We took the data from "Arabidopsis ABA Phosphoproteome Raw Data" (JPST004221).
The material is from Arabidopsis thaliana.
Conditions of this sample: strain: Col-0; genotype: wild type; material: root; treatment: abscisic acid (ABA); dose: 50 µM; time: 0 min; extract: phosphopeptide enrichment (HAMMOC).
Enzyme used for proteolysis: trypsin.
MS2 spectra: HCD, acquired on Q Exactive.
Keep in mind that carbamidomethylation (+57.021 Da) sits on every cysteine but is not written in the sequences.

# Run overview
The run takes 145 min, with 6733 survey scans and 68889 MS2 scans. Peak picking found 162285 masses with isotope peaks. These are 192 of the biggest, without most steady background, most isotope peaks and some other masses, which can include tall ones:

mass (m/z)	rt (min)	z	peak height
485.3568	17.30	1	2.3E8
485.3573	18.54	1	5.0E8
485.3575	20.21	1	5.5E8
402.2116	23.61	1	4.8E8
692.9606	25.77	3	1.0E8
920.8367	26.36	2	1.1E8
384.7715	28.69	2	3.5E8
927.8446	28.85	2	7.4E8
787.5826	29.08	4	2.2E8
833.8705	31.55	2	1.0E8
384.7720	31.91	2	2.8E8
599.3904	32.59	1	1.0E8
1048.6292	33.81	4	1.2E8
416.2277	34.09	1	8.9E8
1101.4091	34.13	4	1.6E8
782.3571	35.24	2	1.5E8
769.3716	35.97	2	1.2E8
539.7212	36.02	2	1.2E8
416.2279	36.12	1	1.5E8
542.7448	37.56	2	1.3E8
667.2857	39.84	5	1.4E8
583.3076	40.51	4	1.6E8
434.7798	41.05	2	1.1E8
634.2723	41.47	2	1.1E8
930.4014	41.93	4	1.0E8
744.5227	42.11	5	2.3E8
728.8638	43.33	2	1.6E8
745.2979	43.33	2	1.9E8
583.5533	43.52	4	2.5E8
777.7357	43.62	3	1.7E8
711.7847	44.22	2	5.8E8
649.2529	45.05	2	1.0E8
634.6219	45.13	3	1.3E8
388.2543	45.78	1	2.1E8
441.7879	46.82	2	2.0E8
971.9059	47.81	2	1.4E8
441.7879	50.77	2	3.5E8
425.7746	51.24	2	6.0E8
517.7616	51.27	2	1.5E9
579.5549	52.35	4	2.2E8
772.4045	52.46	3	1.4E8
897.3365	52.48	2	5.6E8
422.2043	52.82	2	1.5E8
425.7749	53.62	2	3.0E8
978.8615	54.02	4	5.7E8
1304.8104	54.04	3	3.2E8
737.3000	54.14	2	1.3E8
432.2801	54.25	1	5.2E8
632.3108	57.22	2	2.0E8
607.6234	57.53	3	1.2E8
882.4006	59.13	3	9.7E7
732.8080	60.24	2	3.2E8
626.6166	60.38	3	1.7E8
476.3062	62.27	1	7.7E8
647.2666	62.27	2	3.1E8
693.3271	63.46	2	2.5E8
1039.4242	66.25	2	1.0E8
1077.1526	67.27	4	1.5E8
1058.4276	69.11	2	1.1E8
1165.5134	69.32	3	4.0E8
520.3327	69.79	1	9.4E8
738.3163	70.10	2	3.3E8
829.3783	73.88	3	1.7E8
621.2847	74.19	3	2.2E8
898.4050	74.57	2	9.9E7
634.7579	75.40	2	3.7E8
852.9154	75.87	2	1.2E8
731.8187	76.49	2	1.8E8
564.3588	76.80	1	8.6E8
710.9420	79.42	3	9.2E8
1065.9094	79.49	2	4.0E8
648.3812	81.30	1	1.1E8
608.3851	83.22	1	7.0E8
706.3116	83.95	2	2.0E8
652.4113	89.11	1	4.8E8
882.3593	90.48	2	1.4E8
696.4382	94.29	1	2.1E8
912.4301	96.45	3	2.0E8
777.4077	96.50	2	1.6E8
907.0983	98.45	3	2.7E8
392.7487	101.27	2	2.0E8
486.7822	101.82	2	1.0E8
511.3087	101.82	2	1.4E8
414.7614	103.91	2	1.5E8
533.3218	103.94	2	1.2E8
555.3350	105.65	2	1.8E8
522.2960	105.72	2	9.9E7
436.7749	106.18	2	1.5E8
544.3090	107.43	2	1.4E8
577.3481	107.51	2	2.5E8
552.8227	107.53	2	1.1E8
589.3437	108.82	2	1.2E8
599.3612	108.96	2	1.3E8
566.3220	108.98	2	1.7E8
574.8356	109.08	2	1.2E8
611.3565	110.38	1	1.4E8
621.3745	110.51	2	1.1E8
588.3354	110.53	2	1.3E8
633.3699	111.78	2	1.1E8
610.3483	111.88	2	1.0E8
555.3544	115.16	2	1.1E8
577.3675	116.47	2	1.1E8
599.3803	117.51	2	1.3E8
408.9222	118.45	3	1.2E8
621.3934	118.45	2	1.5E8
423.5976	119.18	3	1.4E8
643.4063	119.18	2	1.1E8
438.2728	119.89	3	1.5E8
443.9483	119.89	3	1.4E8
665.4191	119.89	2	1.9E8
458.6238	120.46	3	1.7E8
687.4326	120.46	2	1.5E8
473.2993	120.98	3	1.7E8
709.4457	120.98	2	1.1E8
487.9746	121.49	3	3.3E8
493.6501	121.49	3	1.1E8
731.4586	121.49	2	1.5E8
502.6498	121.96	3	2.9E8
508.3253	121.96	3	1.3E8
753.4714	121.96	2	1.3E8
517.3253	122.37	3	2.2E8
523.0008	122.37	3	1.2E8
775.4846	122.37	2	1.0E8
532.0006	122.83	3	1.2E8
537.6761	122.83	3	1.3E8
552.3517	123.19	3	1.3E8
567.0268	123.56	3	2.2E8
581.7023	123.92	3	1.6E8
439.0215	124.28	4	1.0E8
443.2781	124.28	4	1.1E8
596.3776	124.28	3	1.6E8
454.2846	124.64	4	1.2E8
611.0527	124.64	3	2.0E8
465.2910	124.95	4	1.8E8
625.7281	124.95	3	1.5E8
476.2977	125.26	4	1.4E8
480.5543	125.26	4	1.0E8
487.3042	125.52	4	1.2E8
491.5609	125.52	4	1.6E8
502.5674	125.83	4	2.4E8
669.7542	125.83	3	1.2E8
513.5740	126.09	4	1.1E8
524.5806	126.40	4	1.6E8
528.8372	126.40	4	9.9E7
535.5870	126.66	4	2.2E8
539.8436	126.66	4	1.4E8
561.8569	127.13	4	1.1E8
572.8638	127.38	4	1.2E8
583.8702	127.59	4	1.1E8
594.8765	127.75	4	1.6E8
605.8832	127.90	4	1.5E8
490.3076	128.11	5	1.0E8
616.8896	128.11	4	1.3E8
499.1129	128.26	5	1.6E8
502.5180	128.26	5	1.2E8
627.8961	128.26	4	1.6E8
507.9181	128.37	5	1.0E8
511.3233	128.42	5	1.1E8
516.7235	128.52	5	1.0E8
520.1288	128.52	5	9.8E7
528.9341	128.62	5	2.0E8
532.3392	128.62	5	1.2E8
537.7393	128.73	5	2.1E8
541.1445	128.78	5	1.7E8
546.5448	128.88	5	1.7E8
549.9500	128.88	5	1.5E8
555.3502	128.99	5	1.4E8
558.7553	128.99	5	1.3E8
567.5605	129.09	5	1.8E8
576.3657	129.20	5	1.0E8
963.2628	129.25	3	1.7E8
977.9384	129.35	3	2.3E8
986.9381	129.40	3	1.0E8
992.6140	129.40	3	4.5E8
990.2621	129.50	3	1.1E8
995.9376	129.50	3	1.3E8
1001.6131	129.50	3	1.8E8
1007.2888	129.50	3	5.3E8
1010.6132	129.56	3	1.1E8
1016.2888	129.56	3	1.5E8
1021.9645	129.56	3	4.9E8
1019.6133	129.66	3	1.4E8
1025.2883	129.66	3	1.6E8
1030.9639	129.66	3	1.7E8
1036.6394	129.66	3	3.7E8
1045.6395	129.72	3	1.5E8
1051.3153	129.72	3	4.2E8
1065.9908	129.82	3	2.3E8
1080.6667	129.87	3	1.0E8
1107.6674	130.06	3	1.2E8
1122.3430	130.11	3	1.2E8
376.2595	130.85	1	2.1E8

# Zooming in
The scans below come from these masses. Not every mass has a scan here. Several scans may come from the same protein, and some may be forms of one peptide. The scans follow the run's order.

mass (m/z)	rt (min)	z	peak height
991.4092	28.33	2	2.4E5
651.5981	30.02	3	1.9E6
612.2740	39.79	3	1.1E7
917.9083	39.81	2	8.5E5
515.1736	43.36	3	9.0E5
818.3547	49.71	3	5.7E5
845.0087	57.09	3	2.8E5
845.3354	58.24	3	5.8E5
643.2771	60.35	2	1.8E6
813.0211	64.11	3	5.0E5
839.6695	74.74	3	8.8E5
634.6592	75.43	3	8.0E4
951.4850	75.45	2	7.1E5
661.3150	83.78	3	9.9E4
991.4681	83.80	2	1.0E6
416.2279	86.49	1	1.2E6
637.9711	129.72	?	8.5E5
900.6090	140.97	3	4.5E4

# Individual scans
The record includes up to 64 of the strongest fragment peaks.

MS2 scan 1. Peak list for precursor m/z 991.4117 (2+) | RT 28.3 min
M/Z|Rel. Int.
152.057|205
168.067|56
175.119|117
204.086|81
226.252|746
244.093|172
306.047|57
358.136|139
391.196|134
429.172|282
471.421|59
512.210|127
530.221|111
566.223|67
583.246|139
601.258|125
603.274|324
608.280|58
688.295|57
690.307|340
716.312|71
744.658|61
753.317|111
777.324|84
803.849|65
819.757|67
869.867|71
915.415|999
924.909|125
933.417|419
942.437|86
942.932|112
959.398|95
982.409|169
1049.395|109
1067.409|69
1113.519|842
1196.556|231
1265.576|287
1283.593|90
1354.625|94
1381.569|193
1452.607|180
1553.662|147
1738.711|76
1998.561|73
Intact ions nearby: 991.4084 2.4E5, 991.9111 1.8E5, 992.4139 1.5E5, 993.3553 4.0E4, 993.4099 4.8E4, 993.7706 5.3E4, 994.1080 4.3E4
Likeliest peptide: NENATAST[Phospho]PTPGASPDSER
Reliability: 98%
Fragment matches: 175.119 -> y_1 +R | 391.196 -> y_3 +SE | 603.274 -> y_5 +PD | 690.307 -> y_6 +S | 915.415 -> y_9 +PGA | 1113.519 -> y_11 +PT | 1381.569 -> y_13 +ST[Phospho] | 1452.607 -> y_14 +A | 1553.662 -> y_15 +T | 777.324 -> y_15++ | 1738.711 -> y_17 +NA | 869.867 -> y_17++ | 244.093 -> b_2 +NE | 358.136 -> b_3 +N | 429.172 -> b_4 +A | 530.221 -> b_5 +T | 601.258 -> b_6 +A | 688.295 -> b_7 +S | 1067.409 -> b_10 +T[Phospho]PT | 1196.556 -> y_12-H3PO4 | 1283.593 -> y_13-H3PO4 | 1354.625 -> y_14-H3PO4 | 803.849 -> y_16-H2O++ | 512.210 -> b_5-H2O | 583.246 -> b_6-H2O | 1049.395 -> b_10-H2O | 942.437 -> precursor-H3PO4++ | 982.409 -> precursor-H2O++ | 942.932 -> precursor-H3PO4++ M+1

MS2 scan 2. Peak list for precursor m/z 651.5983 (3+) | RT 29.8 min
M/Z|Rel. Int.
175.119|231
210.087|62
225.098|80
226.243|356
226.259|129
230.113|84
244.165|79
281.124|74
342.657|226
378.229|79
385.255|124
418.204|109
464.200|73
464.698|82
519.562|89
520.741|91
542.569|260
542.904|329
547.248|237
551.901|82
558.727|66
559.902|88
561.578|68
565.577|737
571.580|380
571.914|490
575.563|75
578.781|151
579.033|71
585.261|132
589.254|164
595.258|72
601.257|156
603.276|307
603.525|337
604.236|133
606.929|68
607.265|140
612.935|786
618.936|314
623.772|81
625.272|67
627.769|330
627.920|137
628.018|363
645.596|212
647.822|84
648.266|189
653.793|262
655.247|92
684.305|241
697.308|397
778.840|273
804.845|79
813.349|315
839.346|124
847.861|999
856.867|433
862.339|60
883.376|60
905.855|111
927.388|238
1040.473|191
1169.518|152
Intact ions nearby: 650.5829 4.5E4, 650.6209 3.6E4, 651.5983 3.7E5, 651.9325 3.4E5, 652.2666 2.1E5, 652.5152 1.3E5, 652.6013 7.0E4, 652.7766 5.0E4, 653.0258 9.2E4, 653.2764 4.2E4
Likeliest peptide: AASS[Phospho]YSHEINEHENER
Reliability: 95%
Fragment matches: 175.119 -> y_1 +R | 418.204 -> y_3 +NE | 547.248 -> y_4 +E | 684.305 -> y_5 +H | 342.657 -> y_5++ | 813.349 -> y_6 +E | 927.388 -> y_7 +N | 464.200 -> y_7++ | 1040.473 -> y_8 +I | 520.741 -> y_8++ | 1169.518 -> y_9 +E | 585.261 -> y_9++ | 653.793 -> y_10++ +H | 697.308 -> y_11++ +S | 778.840 -> y_12++ +Y | 862.339 -> y_13++ +S[Phospho] | 905.855 -> y_14++ +S | 604.236 -> y_14+++ | 627.920 -> y_15+++ +A | 230.113 -> b_3 +AAS | 856.867 -> y_14-H3PO4++ | 618.936 -> precursor-H3PO4+++ | 645.596 -> precursor-H2O+++ | 464.698 -> y_7++ M+1

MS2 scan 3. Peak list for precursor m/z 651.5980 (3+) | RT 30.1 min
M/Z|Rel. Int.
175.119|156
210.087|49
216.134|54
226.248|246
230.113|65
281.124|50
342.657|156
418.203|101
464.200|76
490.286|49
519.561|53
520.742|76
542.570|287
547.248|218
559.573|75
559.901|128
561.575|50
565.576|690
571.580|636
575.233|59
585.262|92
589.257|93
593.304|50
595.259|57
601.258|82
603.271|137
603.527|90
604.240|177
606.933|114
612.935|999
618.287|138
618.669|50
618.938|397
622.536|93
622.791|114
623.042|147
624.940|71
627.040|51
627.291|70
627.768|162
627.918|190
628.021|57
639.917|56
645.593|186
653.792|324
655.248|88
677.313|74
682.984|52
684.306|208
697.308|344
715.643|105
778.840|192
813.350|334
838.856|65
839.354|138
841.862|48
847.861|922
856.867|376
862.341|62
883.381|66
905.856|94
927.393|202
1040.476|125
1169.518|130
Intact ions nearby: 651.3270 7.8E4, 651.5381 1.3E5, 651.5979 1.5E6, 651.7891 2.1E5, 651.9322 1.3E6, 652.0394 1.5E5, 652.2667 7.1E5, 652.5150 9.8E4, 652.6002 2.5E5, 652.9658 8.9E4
The same precursor as scan 2 and at about the same time. Shared peaks include scan 2's y_9++, y_10++, y_11++, y_12++, y_13++, y_14++, y_14+++ and y_15+++.
Likeliest peptide: AASS[Phospho]YSHEINEHENER
Reliability: 95%
Fragment matches: 175.119 -> y_1 +R | 418.203 -> y_3 +NE | 547.248 -> y_4 +E | 684.306 -> y_5 +H | 342.657 -> y_5++ | 813.350 -> y_6 +E | 927.393 -> y_7 +N | 464.200 -> y_7++ | 1040.476 -> y_8 +I | 520.742 -> y_8++ | 1169.518 -> y_9 +E | 585.262 -> y_9++ | 653.792 -> y_10++ +H | 697.308 -> y_11++ +S | 778.840 -> y_12++ +Y | 862.341 -> y_13++ +S[Phospho] | 575.233 -> y_13+++ | 905.856 -> y_14++ +S | 604.240 -> y_14+++ | 627.918 -> y_15+++ +A | 230.113 -> b_3 +AAS | 856.867 -> y_14-H3PO4++ | 618.938 -> precursor-H3PO4+++ | 645.593 -> precursor-H2O+++

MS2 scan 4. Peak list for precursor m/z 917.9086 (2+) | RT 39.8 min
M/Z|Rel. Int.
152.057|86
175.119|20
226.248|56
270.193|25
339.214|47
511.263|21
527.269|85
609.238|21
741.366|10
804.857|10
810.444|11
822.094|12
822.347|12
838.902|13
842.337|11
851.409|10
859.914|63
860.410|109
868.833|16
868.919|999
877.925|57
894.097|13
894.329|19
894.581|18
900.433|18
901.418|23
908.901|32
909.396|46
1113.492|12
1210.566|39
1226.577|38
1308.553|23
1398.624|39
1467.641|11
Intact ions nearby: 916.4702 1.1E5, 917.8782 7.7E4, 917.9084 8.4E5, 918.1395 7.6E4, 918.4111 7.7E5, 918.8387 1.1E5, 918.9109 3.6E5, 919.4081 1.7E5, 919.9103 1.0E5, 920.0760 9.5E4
Likeliest peptide: RLS[Phospho]GDINEEVDTHNR
Reliability: 99%
Fragment matches: 175.119 -> y_1 +R | 527.269 -> y_4 +THN | 741.366 -> y_6 +VD | 1113.492 -> y_9 +NEE | 1226.577 -> y_10 +I | 1398.624 -> y_12 +GD | 270.193 -> b_2 +RL | 609.238 -> b_5 +S[Phospho]GD | 1308.553 -> b_11 | 1467.641 -> y_13-H3PO4 | 339.214 -> b_3-H3PO4 | 511.263 -> b_5-H3PO4 | 1210.566 -> b_11-H3PO4 | 822.347 -> b_14-NH3++ | 868.919 -> precursor-H3PO4++ | 908.901 -> precursor-H2O++ | 909.396 -> precursor-NH3++

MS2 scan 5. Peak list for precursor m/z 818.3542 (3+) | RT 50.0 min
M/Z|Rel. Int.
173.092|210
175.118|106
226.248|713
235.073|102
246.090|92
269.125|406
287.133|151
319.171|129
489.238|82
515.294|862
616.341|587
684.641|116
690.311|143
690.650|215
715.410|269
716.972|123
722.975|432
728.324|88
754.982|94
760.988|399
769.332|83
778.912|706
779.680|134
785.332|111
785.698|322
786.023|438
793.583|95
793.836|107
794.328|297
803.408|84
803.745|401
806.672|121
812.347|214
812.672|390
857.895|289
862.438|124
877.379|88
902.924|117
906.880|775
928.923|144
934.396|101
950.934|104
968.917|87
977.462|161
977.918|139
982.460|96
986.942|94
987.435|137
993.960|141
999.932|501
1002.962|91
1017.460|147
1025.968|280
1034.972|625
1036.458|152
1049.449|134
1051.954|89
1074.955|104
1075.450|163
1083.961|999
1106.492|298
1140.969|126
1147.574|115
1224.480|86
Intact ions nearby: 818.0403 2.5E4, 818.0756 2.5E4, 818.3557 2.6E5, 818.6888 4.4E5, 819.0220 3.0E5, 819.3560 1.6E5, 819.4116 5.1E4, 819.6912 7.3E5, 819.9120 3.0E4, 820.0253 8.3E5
Likeliest peptide: ATNPDSNGSS[Phospho]HGTGLDM[Oxidation]VTPVSGR
Reliability: 40%
Could also be: ATNPDSNGS[Phospho]SHGTGLDM[Oxidation]VTPVSGR (prob. 30%); ATNPDSNGSSHGT[Phospho]GLDM[Oxidation]VTPVSGR (prob. 25%)
Same sequence; the site is what is uncertain.
Fragment matches (top candidate): 175.118 -> y_1 +R | 319.171 -> y_3 +SG | 515.294 -> y_5 +PV | 616.341 -> y_6 +T | 715.410 -> y_7 +V | 862.438 -> y_8 +M[Oxidation] | 977.462 -> y_9 +D | 489.238 -> y_9++ | 1147.574 -> y_11 +GL | 877.379 -> y_17++ | 934.396 -> y_18++ +N | 977.918 -> y_19++ +S | 1083.961 -> y_21++ +PD | 722.975 -> y_21+++ | 1140.969 -> y_22++ +N | 760.988 -> y_22+++ | 173.092 -> b_2 +AT | 287.133 -> b_3 +N | 928.923 -> y_19-H3PO4++ | 968.917 -> y_19-H2O++ | 1034.972 -> y_21-H3PO4++ | 1051.954 -> y_21-CH4SO++ | 1074.955 -> y_21-H2O++ | 1075.450 -> y_21-NH3++ | 269.125 -> b_3-H2O | 785.698 -> precursor-H3PO4+++ | 812.347 -> precursor-H2O+++ | 812.672 -> precursor-NH3+++

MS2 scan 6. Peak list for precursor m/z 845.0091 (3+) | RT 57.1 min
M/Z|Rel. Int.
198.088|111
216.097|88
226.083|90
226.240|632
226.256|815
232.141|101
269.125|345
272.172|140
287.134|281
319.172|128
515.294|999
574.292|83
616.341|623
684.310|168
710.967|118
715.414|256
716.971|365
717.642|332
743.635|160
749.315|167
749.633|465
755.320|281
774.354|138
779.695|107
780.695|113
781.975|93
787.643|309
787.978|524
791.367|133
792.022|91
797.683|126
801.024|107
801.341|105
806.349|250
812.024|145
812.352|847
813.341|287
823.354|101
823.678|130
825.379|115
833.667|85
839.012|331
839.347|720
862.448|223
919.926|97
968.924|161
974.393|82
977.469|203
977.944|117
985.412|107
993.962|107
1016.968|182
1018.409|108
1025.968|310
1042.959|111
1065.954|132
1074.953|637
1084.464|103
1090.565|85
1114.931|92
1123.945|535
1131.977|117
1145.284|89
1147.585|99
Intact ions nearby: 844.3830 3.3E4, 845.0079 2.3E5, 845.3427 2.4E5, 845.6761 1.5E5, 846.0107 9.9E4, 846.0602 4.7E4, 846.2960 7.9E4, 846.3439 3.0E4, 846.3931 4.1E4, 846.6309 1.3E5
Likeliest peptide: ATNPDSNGS[Phospho]S[Phospho]HGTGLDM[Oxidation]VTPVSGR
Reliability: 40%
Could also be: ATNPDSNGSS[Phospho]HGT[Phospho]GLDM[Oxidation]VTPVSGR (prob. 20%); ATNPDSNGS[Phospho]SHGT[Phospho]GLDM[Oxidation]VTPVSGR (prob. 15%); ATNPDS[Phospho]NGSS[Phospho]HGTGLDM[Oxidation]VTPVSGR (prob. 10%)
Same sequence; the site is what is uncertain.
Fragment matches (top candidate): 232.141 -> y_2 +GR | 319.172 -> y_3 +S | 515.294 -> y_5 +PV | 616.341 -> y_6 +T | 715.414 -> y_7 +V | 862.448 -> y_8 +M[Oxidation] | 977.469 -> y_9 +D | 1090.565 -> y_10 +L | 1147.585 -> y_11 +G | 574.292 -> y_11++ | 974.393 -> y_18++ | 1123.945 -> y_21++ +PDS | 749.633 -> y_21+++ | 787.643 -> y_22+++ +N | 287.134 -> b_3 +ATN | 968.924 -> y_19-H3PO4++ | 1074.953 -> y_21-H3PO4++ | 1114.931 -> y_21-H2O++ | 1131.977 -> y_22-H3PO4++ | 269.125 -> b_3-H2O | 812.352 -> precursor-H3PO4+++ | 823.678 -> precursor-CH4SO+++ | 839.012 -> precursor-H2O+++ | 839.347 -> precursor-NH3+++ | 198.088 -> internal TN-H2O | 216.097 -> internal TN | 787.978 -> y_22+++ M+1

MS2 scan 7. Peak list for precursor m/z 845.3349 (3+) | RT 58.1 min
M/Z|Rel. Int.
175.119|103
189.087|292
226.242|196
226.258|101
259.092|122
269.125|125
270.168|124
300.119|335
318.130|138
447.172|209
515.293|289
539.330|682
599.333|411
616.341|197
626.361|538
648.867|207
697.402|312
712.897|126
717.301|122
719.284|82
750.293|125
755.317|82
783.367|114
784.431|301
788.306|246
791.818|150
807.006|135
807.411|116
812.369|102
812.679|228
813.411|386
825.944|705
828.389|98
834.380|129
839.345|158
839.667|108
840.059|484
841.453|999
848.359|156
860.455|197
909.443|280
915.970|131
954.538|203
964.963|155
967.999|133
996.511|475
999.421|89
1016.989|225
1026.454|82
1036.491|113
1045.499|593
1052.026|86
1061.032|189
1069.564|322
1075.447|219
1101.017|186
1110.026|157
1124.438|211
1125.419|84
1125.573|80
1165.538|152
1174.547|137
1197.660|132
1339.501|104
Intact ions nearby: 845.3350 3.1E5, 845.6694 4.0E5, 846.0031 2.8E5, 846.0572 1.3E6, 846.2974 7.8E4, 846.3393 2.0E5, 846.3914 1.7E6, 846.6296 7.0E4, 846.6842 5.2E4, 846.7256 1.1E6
Likeliest peptide: ATNPDS[Phospho]N[Deamidated]GS[Phospho]SHGTGLDM[Oxidation]VTPVSGR
Reliability: 60%
Fragment matches: 175.119 -> y_1 +R | 515.293 -> y_5 | 616.341 -> y_6 +T | 1124.438 -> y_21++ | 697.402 -> y_7-H2O | 828.389 -> y_17-H3PO4++ | 1075.447 -> y_21-H3PO4++ | 269.125 -> b_3-H2O | 812.679 -> precursor-H3PO4+++ | 839.345 -> precursor-H2O+++ | 839.667 -> precursor-NH3+++

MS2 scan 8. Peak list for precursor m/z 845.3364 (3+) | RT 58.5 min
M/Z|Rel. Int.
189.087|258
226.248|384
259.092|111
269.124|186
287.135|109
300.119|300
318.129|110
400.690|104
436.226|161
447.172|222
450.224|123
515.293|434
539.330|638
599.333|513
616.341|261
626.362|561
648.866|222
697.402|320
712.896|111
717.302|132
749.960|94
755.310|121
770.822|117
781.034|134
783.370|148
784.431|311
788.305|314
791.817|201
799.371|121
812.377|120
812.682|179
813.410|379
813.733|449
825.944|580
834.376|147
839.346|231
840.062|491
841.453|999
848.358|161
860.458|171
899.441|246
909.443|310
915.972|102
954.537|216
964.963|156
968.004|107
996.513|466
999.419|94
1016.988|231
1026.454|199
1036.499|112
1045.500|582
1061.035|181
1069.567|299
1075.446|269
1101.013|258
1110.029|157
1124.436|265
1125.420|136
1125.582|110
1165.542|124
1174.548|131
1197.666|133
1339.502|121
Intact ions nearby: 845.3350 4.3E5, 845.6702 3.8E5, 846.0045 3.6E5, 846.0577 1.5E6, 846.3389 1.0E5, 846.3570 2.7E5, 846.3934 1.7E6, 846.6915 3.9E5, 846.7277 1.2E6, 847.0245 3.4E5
Likeliest peptide: ATNPDS[Phospho]N[Deamidated]GS[Phospho]SHGTGLDM[Oxidation]VTPVSGR
Reliability: 60%
Fragment matches: 515.293 -> y_5 | 616.341 -> y_6 +T | 1124.436 -> y_21++ | 749.960 -> y_21+++ | 287.135 -> b_3 +ATN | 697.402 -> y_7-H2O | 1075.446 -> y_21-H3PO4++ | 269.124 -> b_3-H2O | 812.682 -> precursor-H3PO4+++ | 839.346 -> precursor-H2O+++

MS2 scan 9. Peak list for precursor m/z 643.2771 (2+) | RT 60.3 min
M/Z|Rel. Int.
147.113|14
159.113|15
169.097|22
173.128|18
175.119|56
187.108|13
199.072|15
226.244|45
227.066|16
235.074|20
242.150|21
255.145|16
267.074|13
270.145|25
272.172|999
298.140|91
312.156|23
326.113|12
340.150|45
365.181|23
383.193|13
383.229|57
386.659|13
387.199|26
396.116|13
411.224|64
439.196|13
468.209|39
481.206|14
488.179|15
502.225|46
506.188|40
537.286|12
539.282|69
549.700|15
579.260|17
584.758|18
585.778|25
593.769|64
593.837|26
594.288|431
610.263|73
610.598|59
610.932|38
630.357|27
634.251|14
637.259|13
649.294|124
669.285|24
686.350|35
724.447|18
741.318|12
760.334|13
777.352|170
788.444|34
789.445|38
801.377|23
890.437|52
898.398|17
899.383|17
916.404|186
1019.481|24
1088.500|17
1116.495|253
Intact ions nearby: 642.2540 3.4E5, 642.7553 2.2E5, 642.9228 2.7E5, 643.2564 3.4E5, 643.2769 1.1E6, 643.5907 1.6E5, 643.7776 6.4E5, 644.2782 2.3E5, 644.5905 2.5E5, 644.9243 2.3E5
Likeliest peptide: VS[Phospho]EIQFDDPR
Reliability: 99%
Fragment matches: 175.119 -> y_1 +R | 272.172 -> y_2 +P | 387.199 -> y_3 +D | 502.225 -> y_4 +D | 649.294 -> y_5 +F | 777.352 -> y_6 +Q | 890.437 -> y_7 +I | 1019.481 -> y_8 +E | 267.074 -> b_2 +VS[Phospho] | 396.116 -> b_3 +E | 637.259 -> b_5 +IQ | 255.145 -> y_2-NH3 | 1088.500 -> y_9-H3PO4 | 169.097 -> b_2-H3PO4 | 298.140 -> b_3-H3PO4 | 411.224 -> b_4-H3PO4 | 539.282 -> b_5-H3PO4 | 686.350 -> b_6-H3PO4 | 801.377 -> b_7-H3PO4 | 916.404 -> b_8-H3PO4 | 594.288 -> precursor-H3PO4++ | 242.150 -> internal IQ | 506.188 -> internal QFDD

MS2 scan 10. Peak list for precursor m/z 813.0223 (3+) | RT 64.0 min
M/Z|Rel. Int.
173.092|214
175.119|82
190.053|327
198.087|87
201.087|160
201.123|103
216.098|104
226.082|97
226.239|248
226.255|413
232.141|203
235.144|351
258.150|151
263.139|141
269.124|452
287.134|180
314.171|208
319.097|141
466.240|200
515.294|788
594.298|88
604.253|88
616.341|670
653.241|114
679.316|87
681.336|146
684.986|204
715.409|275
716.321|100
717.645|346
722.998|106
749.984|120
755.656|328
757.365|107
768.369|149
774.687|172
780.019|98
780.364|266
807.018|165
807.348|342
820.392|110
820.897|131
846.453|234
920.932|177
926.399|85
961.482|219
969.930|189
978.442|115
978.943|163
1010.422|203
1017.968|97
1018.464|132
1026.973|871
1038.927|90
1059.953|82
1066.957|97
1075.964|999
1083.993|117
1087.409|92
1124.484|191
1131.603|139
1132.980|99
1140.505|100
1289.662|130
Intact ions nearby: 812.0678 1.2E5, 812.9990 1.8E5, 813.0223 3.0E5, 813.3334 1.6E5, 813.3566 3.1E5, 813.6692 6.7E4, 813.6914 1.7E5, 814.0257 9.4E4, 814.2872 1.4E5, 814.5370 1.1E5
Likeliest peptide: ATNPDSNGS[Phospho]SHGTGLDMVTPVSGR
Reliability: 65%
Could also be: ATNPDSNGSS[Phospho]HGTGLDMVTPVSGR (prob. 25%)
Same sequence; the site is what is uncertain.
Fragment matches (top candidate): 175.119 -> y_1 +R | 232.141 -> y_2 +G | 515.294 -> y_5 +PVS | 258.150 -> y_5++ | 616.341 -> y_6 +T | 715.409 -> y_7 +V | 846.453 -> y_8 +M | 961.482 -> y_9 +D | 1289.662 -> y_13 | 757.365 -> y_15++ +SH | 926.399 -> y_18++ +NGS[Phospho] | 969.930 -> y_19++ +S | 1075.964 -> y_21++ +PD | 717.645 -> y_21+++ | 1132.980 -> y_22++ +N | 755.656 -> y_22+++ | 173.092 -> b_2 +AT | 287.134 -> b_3 +N | 1010.422 -> b_20++ | 1059.953 -> b_21++ +V | 820.392 -> y_17-H3PO4++ | 920.932 -> y_19-H3PO4++ | 978.442 -> y_20-H3PO4++ | 1026.973 -> y_21-H3PO4++ | 1066.957 -> y_21-H2O++ | 1083.993 -> y_22-H3PO4++ | 1124.484 -> y_22-NH3++ | 269.124 -> b_3-H2O | 780.364 -> precursor-H3PO4+++ | 807.018 -> precursor-H2O+++ | 807.348 -> precursor-NH3+++ | 198.087 -> internal TN-H2O | 201.123 -> internal VT | 216.098 -> internal TN | 820.897 -> y_17-H3PO4++ M+1 | 978.943 -> y_20-H3PO4++ M+1

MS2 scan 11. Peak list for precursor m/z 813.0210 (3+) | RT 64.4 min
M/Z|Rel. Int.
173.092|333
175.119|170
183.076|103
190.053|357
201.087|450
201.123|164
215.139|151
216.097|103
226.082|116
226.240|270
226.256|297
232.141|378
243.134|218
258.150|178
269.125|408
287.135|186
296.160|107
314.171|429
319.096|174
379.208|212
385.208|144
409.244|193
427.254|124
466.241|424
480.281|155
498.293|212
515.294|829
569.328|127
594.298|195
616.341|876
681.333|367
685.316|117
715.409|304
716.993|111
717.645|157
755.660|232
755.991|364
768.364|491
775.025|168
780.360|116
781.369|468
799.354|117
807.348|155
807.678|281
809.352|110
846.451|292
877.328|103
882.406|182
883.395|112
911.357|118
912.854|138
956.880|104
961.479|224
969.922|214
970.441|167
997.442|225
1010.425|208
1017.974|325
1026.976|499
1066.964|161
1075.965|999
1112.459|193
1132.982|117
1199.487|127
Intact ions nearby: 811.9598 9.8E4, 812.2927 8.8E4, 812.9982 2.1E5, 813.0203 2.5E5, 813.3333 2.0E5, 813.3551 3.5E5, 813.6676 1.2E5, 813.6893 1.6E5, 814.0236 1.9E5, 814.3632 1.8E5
Likeliest peptide: ATNPDSNGSSHGT[Phospho]GLDMVTPVSGR
Reliability: 35%
Could also be: ATNPDSNGSS[Phospho]HGTGLDMVTPVSGR (prob. 25%); ATNPDS[Phospho]NGSSHGTGLDMVTPVSGR (prob. 20%); ATNPDSNGS[Phospho]SHGTGLDMVTPVSGR (prob. 15%)
Same sequence; the site is what is uncertain.
Fragment matches (top candidate): 175.119 -> y_1 +R | 232.141 -> y_2 +G | 515.294 -> y_5 +PVS | 258.150 -> y_5++ | 616.341 -> y_6 +T | 715.409 -> y_7 +V | 846.451 -> y_8 +M | 961.479 -> y_9 +D | 685.316 -> y_13++ | 969.922 -> y_19++ | 1075.965 -> y_21++ +PD | 717.645 -> y_21+++ | 1132.982 -> y_22++ +N | 755.660 -> y_22+++ | 173.092 -> b_2 +AT | 287.135 -> b_3 +N | 911.357 -> b_18++ | 1026.976 -> y_21-H3PO4++ | 1066.964 -> y_21-H2O++ | 269.125 -> b_3-H2O | 780.360 -> precursor-H3PO4+++ | 807.348 -> precursor-NH3+++ | 201.123 -> internal VT | 216.097 -> internal TN | 385.208 -> internal TPVS | 755.991 -> y_22+++ M+1 | 807.678 -> precursor-NH3+++ M+1

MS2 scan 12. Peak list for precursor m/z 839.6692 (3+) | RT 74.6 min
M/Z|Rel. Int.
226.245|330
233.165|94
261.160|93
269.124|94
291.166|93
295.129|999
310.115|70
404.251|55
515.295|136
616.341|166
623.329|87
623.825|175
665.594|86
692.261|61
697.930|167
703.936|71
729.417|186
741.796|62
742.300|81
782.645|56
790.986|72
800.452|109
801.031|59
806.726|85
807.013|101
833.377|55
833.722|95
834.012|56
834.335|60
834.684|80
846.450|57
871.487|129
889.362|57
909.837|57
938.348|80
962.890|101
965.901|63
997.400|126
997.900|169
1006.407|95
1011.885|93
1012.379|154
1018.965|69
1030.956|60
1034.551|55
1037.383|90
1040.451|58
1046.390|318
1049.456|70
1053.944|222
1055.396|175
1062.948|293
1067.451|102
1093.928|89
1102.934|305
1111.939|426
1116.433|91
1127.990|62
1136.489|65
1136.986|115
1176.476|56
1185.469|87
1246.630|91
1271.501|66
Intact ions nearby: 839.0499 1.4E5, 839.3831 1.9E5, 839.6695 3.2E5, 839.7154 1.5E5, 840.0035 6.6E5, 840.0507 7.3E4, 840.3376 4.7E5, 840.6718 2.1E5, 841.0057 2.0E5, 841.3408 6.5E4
Likeliest peptide: ATNPDSNGS[Phospho]S[Phospho]HGTGLDMVTPVSGR
Reliability: 10%
Could also be: ATNPDS[Phospho]NGSS[Phospho]HGTGLDMVTPVSGR (prob. 5%); ATNPDSNGSS[Phospho]HGT[Phospho]GLDMVTPVSGR (prob. 5%); AT[Phospho]NPDS[Phospho]NGSSHGTGLDMVTPVSGR (prob. 5%)
Same sequence; the site is what is uncertain.
Fragment matches (top candidate): 515.295 -> y_5 | 616.341 -> y_6 +T | 846.450 -> y_8 +MV | 269.124 -> b_3-H2O | 807.013 -> precursor-H3PO4+++ | 834.012 -> precursor-NH3+++

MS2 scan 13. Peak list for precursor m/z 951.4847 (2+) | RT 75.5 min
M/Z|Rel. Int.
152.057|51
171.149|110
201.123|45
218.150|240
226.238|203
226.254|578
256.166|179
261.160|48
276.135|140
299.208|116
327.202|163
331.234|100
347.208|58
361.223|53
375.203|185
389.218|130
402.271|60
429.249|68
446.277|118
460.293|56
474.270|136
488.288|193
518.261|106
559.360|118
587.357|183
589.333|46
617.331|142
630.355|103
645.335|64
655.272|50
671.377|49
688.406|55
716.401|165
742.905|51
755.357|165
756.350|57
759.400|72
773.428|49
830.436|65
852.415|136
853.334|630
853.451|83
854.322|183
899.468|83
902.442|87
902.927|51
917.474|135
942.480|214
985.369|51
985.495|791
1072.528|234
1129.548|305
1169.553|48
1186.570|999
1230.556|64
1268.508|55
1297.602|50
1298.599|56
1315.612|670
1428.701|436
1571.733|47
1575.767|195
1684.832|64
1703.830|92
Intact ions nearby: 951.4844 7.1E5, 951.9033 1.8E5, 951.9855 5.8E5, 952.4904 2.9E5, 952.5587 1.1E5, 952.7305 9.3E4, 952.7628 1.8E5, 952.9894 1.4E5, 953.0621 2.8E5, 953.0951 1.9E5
Likeliest peptide: VVGAFLEGGSPEENNAIAK
Reliability: 99%
Fragment matches: 218.150 -> y_2 +AK | 331.234 -> y_3 +I | 402.271 -> y_4 +A | 630.355 -> y_6 +NN | 759.400 -> y_7 +E | 985.495 -> y_9 +PE | 1072.528 -> y_10 +S | 1129.548 -> y_11 +G | 1186.570 -> y_12 +G | 1315.612 -> y_13 +E | 1428.701 -> y_14 +L | 1575.767 -> y_15 +F | 1703.830 -> y_17 +GA | 852.415 -> y_17++ | 256.166 -> b_3 +VVG | 327.202 -> b_4 +A | 474.270 -> b_5 +F | 587.357 -> b_6 +L | 716.401 -> b_7 +E | 830.436 -> b_9 +GG | 917.474 -> b_10 +S | 1571.733 -> b_16 | 1684.832 -> b_17 +I | 201.123 -> y_2-NH3 | 1169.553 -> y_12-NH3 | 1297.602 -> y_13-H2O | 899.468 -> b_10-H2O | 171.149 -> a_2 | 299.208 -> a_4 | 446.277 -> a_5 | 559.360 -> a_6 | 688.406 -> a_7 | 942.480 -> precursor-H2O++ | 261.160 -> internal FL | 276.135 -> internal GAF | 375.203 -> internal VGAF | 389.218 -> internal GAFL | 655.272 -> internal PEENNA | 1298.599 -> y_13-H2O M+1

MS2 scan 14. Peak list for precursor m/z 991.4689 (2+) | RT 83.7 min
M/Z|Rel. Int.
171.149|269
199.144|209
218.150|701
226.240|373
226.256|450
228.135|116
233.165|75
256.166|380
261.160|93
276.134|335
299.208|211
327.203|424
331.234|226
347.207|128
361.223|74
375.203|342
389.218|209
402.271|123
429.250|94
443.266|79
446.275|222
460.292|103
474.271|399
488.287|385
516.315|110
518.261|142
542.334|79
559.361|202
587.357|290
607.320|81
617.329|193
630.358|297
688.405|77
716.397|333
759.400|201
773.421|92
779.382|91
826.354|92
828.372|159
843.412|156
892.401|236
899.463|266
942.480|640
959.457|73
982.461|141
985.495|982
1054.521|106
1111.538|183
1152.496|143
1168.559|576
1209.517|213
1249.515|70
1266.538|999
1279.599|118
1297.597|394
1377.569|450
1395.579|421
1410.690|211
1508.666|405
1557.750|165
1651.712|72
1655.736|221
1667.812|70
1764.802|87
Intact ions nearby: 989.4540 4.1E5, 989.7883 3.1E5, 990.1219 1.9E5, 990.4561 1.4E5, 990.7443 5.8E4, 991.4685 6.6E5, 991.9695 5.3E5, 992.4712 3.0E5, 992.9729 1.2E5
Relative to scan 13, the neutral mass is about 79.97 Da heavier. Recurring here: that scan's b_6, b_7, y_2, y_3, y_4, y_6, y_7 and y_9. Shifted by that mass: that scan's b_16 to 1651.712, y_10 to 1152.496, y_11 to 1209.517, y_12 to 1266.538, y_13 to 1395.579.
Likeliest peptide: VVGAFLEGGS[Phospho]PEENNAIAK
Reliability: 99%
Fragment matches: 218.150 -> y_2 +AK | 331.234 -> y_3 +I | 402.271 -> y_4 +A | 516.315 -> y_5 +N | 630.358 -> y_6 +N | 759.400 -> y_7 +E | 985.495 -> y_9 +PE | 1152.496 -> y_10 +S[Phospho] | 1209.517 -> y_11 +G | 1266.538 -> y_12 +G | 1395.579 -> y_13 +E | 1508.666 -> y_14 +L | 1655.736 -> y_15 +F | 828.372 -> y_15++ | 892.401 -> y_17++ +GA | 199.144 -> b_2 +VV | 256.166 -> b_3 +G | 327.203 -> b_4 +A | 474.271 -> b_5 +F | 587.357 -> b_6 +L | 716.397 -> b_7 +E | 773.421 -> b_8 +G | 1651.712 -> b_16 | 1054.521 -> y_10-H3PO4 | 1111.538 -> y_11-H3PO4 | 1168.559 -> y_12-H3PO4 | 1249.515 -> y_12-NH3 | 1297.597 -> y_13-H3PO4 | 1377.569 -> y_13-H2O | 1410.690 -> y_14-H3PO4 | 1557.750 -> y_15-H3PO4 | 779.382 -> y_15-H3PO4++ | 843.412 -> y_17-H3PO4++ | 899.463 -> b_10-H3PO4 | 171.149 -> a_2 | 299.208 -> a_4 | 446.275 -> a_5 | 559.361 -> a_6 | 688.405 -> a_7 | 942.480 -> precursor-H3PO4++ | 982.461 -> precursor-H2O++ | 228.135 -> internal VGA | 233.165 -> internal FL-CO | 261.160 -> internal FL | 276.134 -> internal GAF | 375.203 -> internal VGAF | 389.218 -> internal GAFL

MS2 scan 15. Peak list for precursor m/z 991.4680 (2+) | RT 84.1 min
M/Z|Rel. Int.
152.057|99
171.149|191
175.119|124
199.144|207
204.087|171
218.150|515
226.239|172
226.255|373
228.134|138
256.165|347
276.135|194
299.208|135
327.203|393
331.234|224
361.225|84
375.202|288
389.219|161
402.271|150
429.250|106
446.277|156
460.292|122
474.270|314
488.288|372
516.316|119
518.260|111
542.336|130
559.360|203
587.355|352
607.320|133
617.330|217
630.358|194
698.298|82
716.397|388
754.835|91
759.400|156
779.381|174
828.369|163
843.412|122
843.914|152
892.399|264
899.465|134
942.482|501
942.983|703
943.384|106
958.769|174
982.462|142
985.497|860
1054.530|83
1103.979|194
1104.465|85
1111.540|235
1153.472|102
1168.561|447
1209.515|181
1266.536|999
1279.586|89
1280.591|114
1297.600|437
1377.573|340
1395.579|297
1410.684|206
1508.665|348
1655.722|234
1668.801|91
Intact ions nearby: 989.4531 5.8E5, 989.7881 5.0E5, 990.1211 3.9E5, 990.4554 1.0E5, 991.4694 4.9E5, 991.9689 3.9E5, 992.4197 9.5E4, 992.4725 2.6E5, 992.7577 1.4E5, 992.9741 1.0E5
Same precursor as scan 14 and at about the same time. Shared peaks include scan 14's y_9, y_11, y_12, y_13, y_14, y_15, y_15++ and y_17++.
Likeliest peptide: VVGAFLEGGS[Phospho]PEENNAIAK
Reliability: 99%
Fragment matches: 218.150 -> y_2 +AK | 331.234 -> y_3 +I | 402.271 -> y_4 +A | 516.316 -> y_5 +N | 630.358 -> y_6 +N | 759.400 -> y_7 +E | 985.497 -> y_9 +PE | 1209.515 -> y_11 +GS[Phospho] | 1266.536 -> y_12 +G | 1395.579 -> y_13 +E | 698.298 -> y_13++ | 1508.665 -> y_14 +L | 754.835 -> y_14++ | 1655.722 -> y_15 +F | 828.369 -> y_15++ | 892.399 -> y_17++ +GA | 199.144 -> b_2 +VV | 256.165 -> b_3 +G | 327.203 -> b_4 +A | 474.270 -> b_5 +F | 587.355 -> b_6 +L | 716.397 -> b_7 +E | 1111.540 -> y_11-H3PO4 | 1168.561 -> y_12-H3PO4 | 1297.600 -> y_13-H3PO4 | 1377.573 -> y_13-H2O | 1410.684 -> y_14-H3PO4 | 779.381 -> y_15-H3PO4++ | 843.412 -> y_17-H3PO4++ | 899.465 -> b_10-H3PO4 | 171.149 -> a_2 | 299.208 -> a_4 | 446.277 -> a_5 | 559.360 -> a_6 | 942.482 -> precursor-H3PO4++ | 982.462 -> precursor-H2O++ | 228.134 -> internal VGA | 276.135 -> internal GAF | 375.202 -> internal VGAF | 389.219 -> internal GAFL | 843.914 -> y_17-H3PO4++ M+1 | 942.983 -> precursor-H3PO4++ M+1

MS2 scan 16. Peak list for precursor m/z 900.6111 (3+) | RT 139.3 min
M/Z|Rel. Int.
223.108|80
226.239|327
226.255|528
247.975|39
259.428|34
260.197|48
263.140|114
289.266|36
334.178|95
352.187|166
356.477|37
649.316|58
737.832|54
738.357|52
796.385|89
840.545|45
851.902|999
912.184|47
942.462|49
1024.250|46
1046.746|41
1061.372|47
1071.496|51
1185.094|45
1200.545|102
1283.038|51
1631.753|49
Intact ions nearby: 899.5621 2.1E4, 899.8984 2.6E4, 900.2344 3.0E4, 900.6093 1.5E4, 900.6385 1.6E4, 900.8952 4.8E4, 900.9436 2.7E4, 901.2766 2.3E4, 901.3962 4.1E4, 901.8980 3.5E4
Likeliest peptide: none found

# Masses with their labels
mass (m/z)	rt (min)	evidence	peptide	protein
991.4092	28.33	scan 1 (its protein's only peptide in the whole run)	NENATAST[Phospho]PTPGASPDSER	Uncharacterized protein (Q9LHM0) (rests on one peptide)
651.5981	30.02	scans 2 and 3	AASS[Phospho]YSHEINEHENER	BET11
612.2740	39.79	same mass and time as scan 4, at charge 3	RLS[Phospho]GDINEEVDTHNR	BET11
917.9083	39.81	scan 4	RLS[Phospho]GDINEEVDTHNR	BET11
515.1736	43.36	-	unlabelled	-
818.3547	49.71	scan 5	ATNPDSNGSS[Phospho]HGTGLDM[Oxidation]VTPVSGR (site uncertain)	CRWN1
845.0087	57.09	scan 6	ATNPDSNGS[Phospho]S[Phospho]HGTGLDM[Oxidation]VTPVSGR (site uncertain)	CRWN1
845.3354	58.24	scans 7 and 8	ATNPDS[Phospho]N[Deamidated]GS[Phospho]SHGTGLDM[Oxidation]VTPVSGR (uncertain)	CRWN1, if the peptide is right
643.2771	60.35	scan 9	VS[Phospho]EIQFDDPR	CRWN1
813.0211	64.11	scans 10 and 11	ATNPDSNGS[Phospho]SHGTGLDMVTPVSGR (site uncertain)	CRWN1
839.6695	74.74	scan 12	ATNPDSNGS[Phospho]S[Phospho]HGTGLDMVTPVSGR (only a guess)	CRWN1, if the peptide is right
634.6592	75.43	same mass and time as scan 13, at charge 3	VVGAFLEGGSPEENNAIAK	MDAR2
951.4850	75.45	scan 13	VVGAFLEGGSPEENNAIAK	MDAR2
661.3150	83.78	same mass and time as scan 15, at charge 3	VVGAFLEGGS[Phospho]PEENNAIAK	MDAR2
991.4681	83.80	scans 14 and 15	VVGAFLEGGS[Phospho]PEENNAIAK	MDAR2
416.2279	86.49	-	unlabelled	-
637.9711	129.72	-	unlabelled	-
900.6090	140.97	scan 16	unlabelled	-

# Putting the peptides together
- Scans 2, 3 and 4: 2 peptides of Bet1-like SNARE 1-1 (BET11, Q9M2J9). These scans cover residues 25-40 and 54-68 of its 122 residues.
- Scans 5, 6, 9, 10 and 11: 2 peptides of Protein CROWDED NUCLEI 1 (CRWN1, F4HRT5). These scans cover residues 17-50 of its 1132 residues. Scans 7, 8 and 12 may belong here too.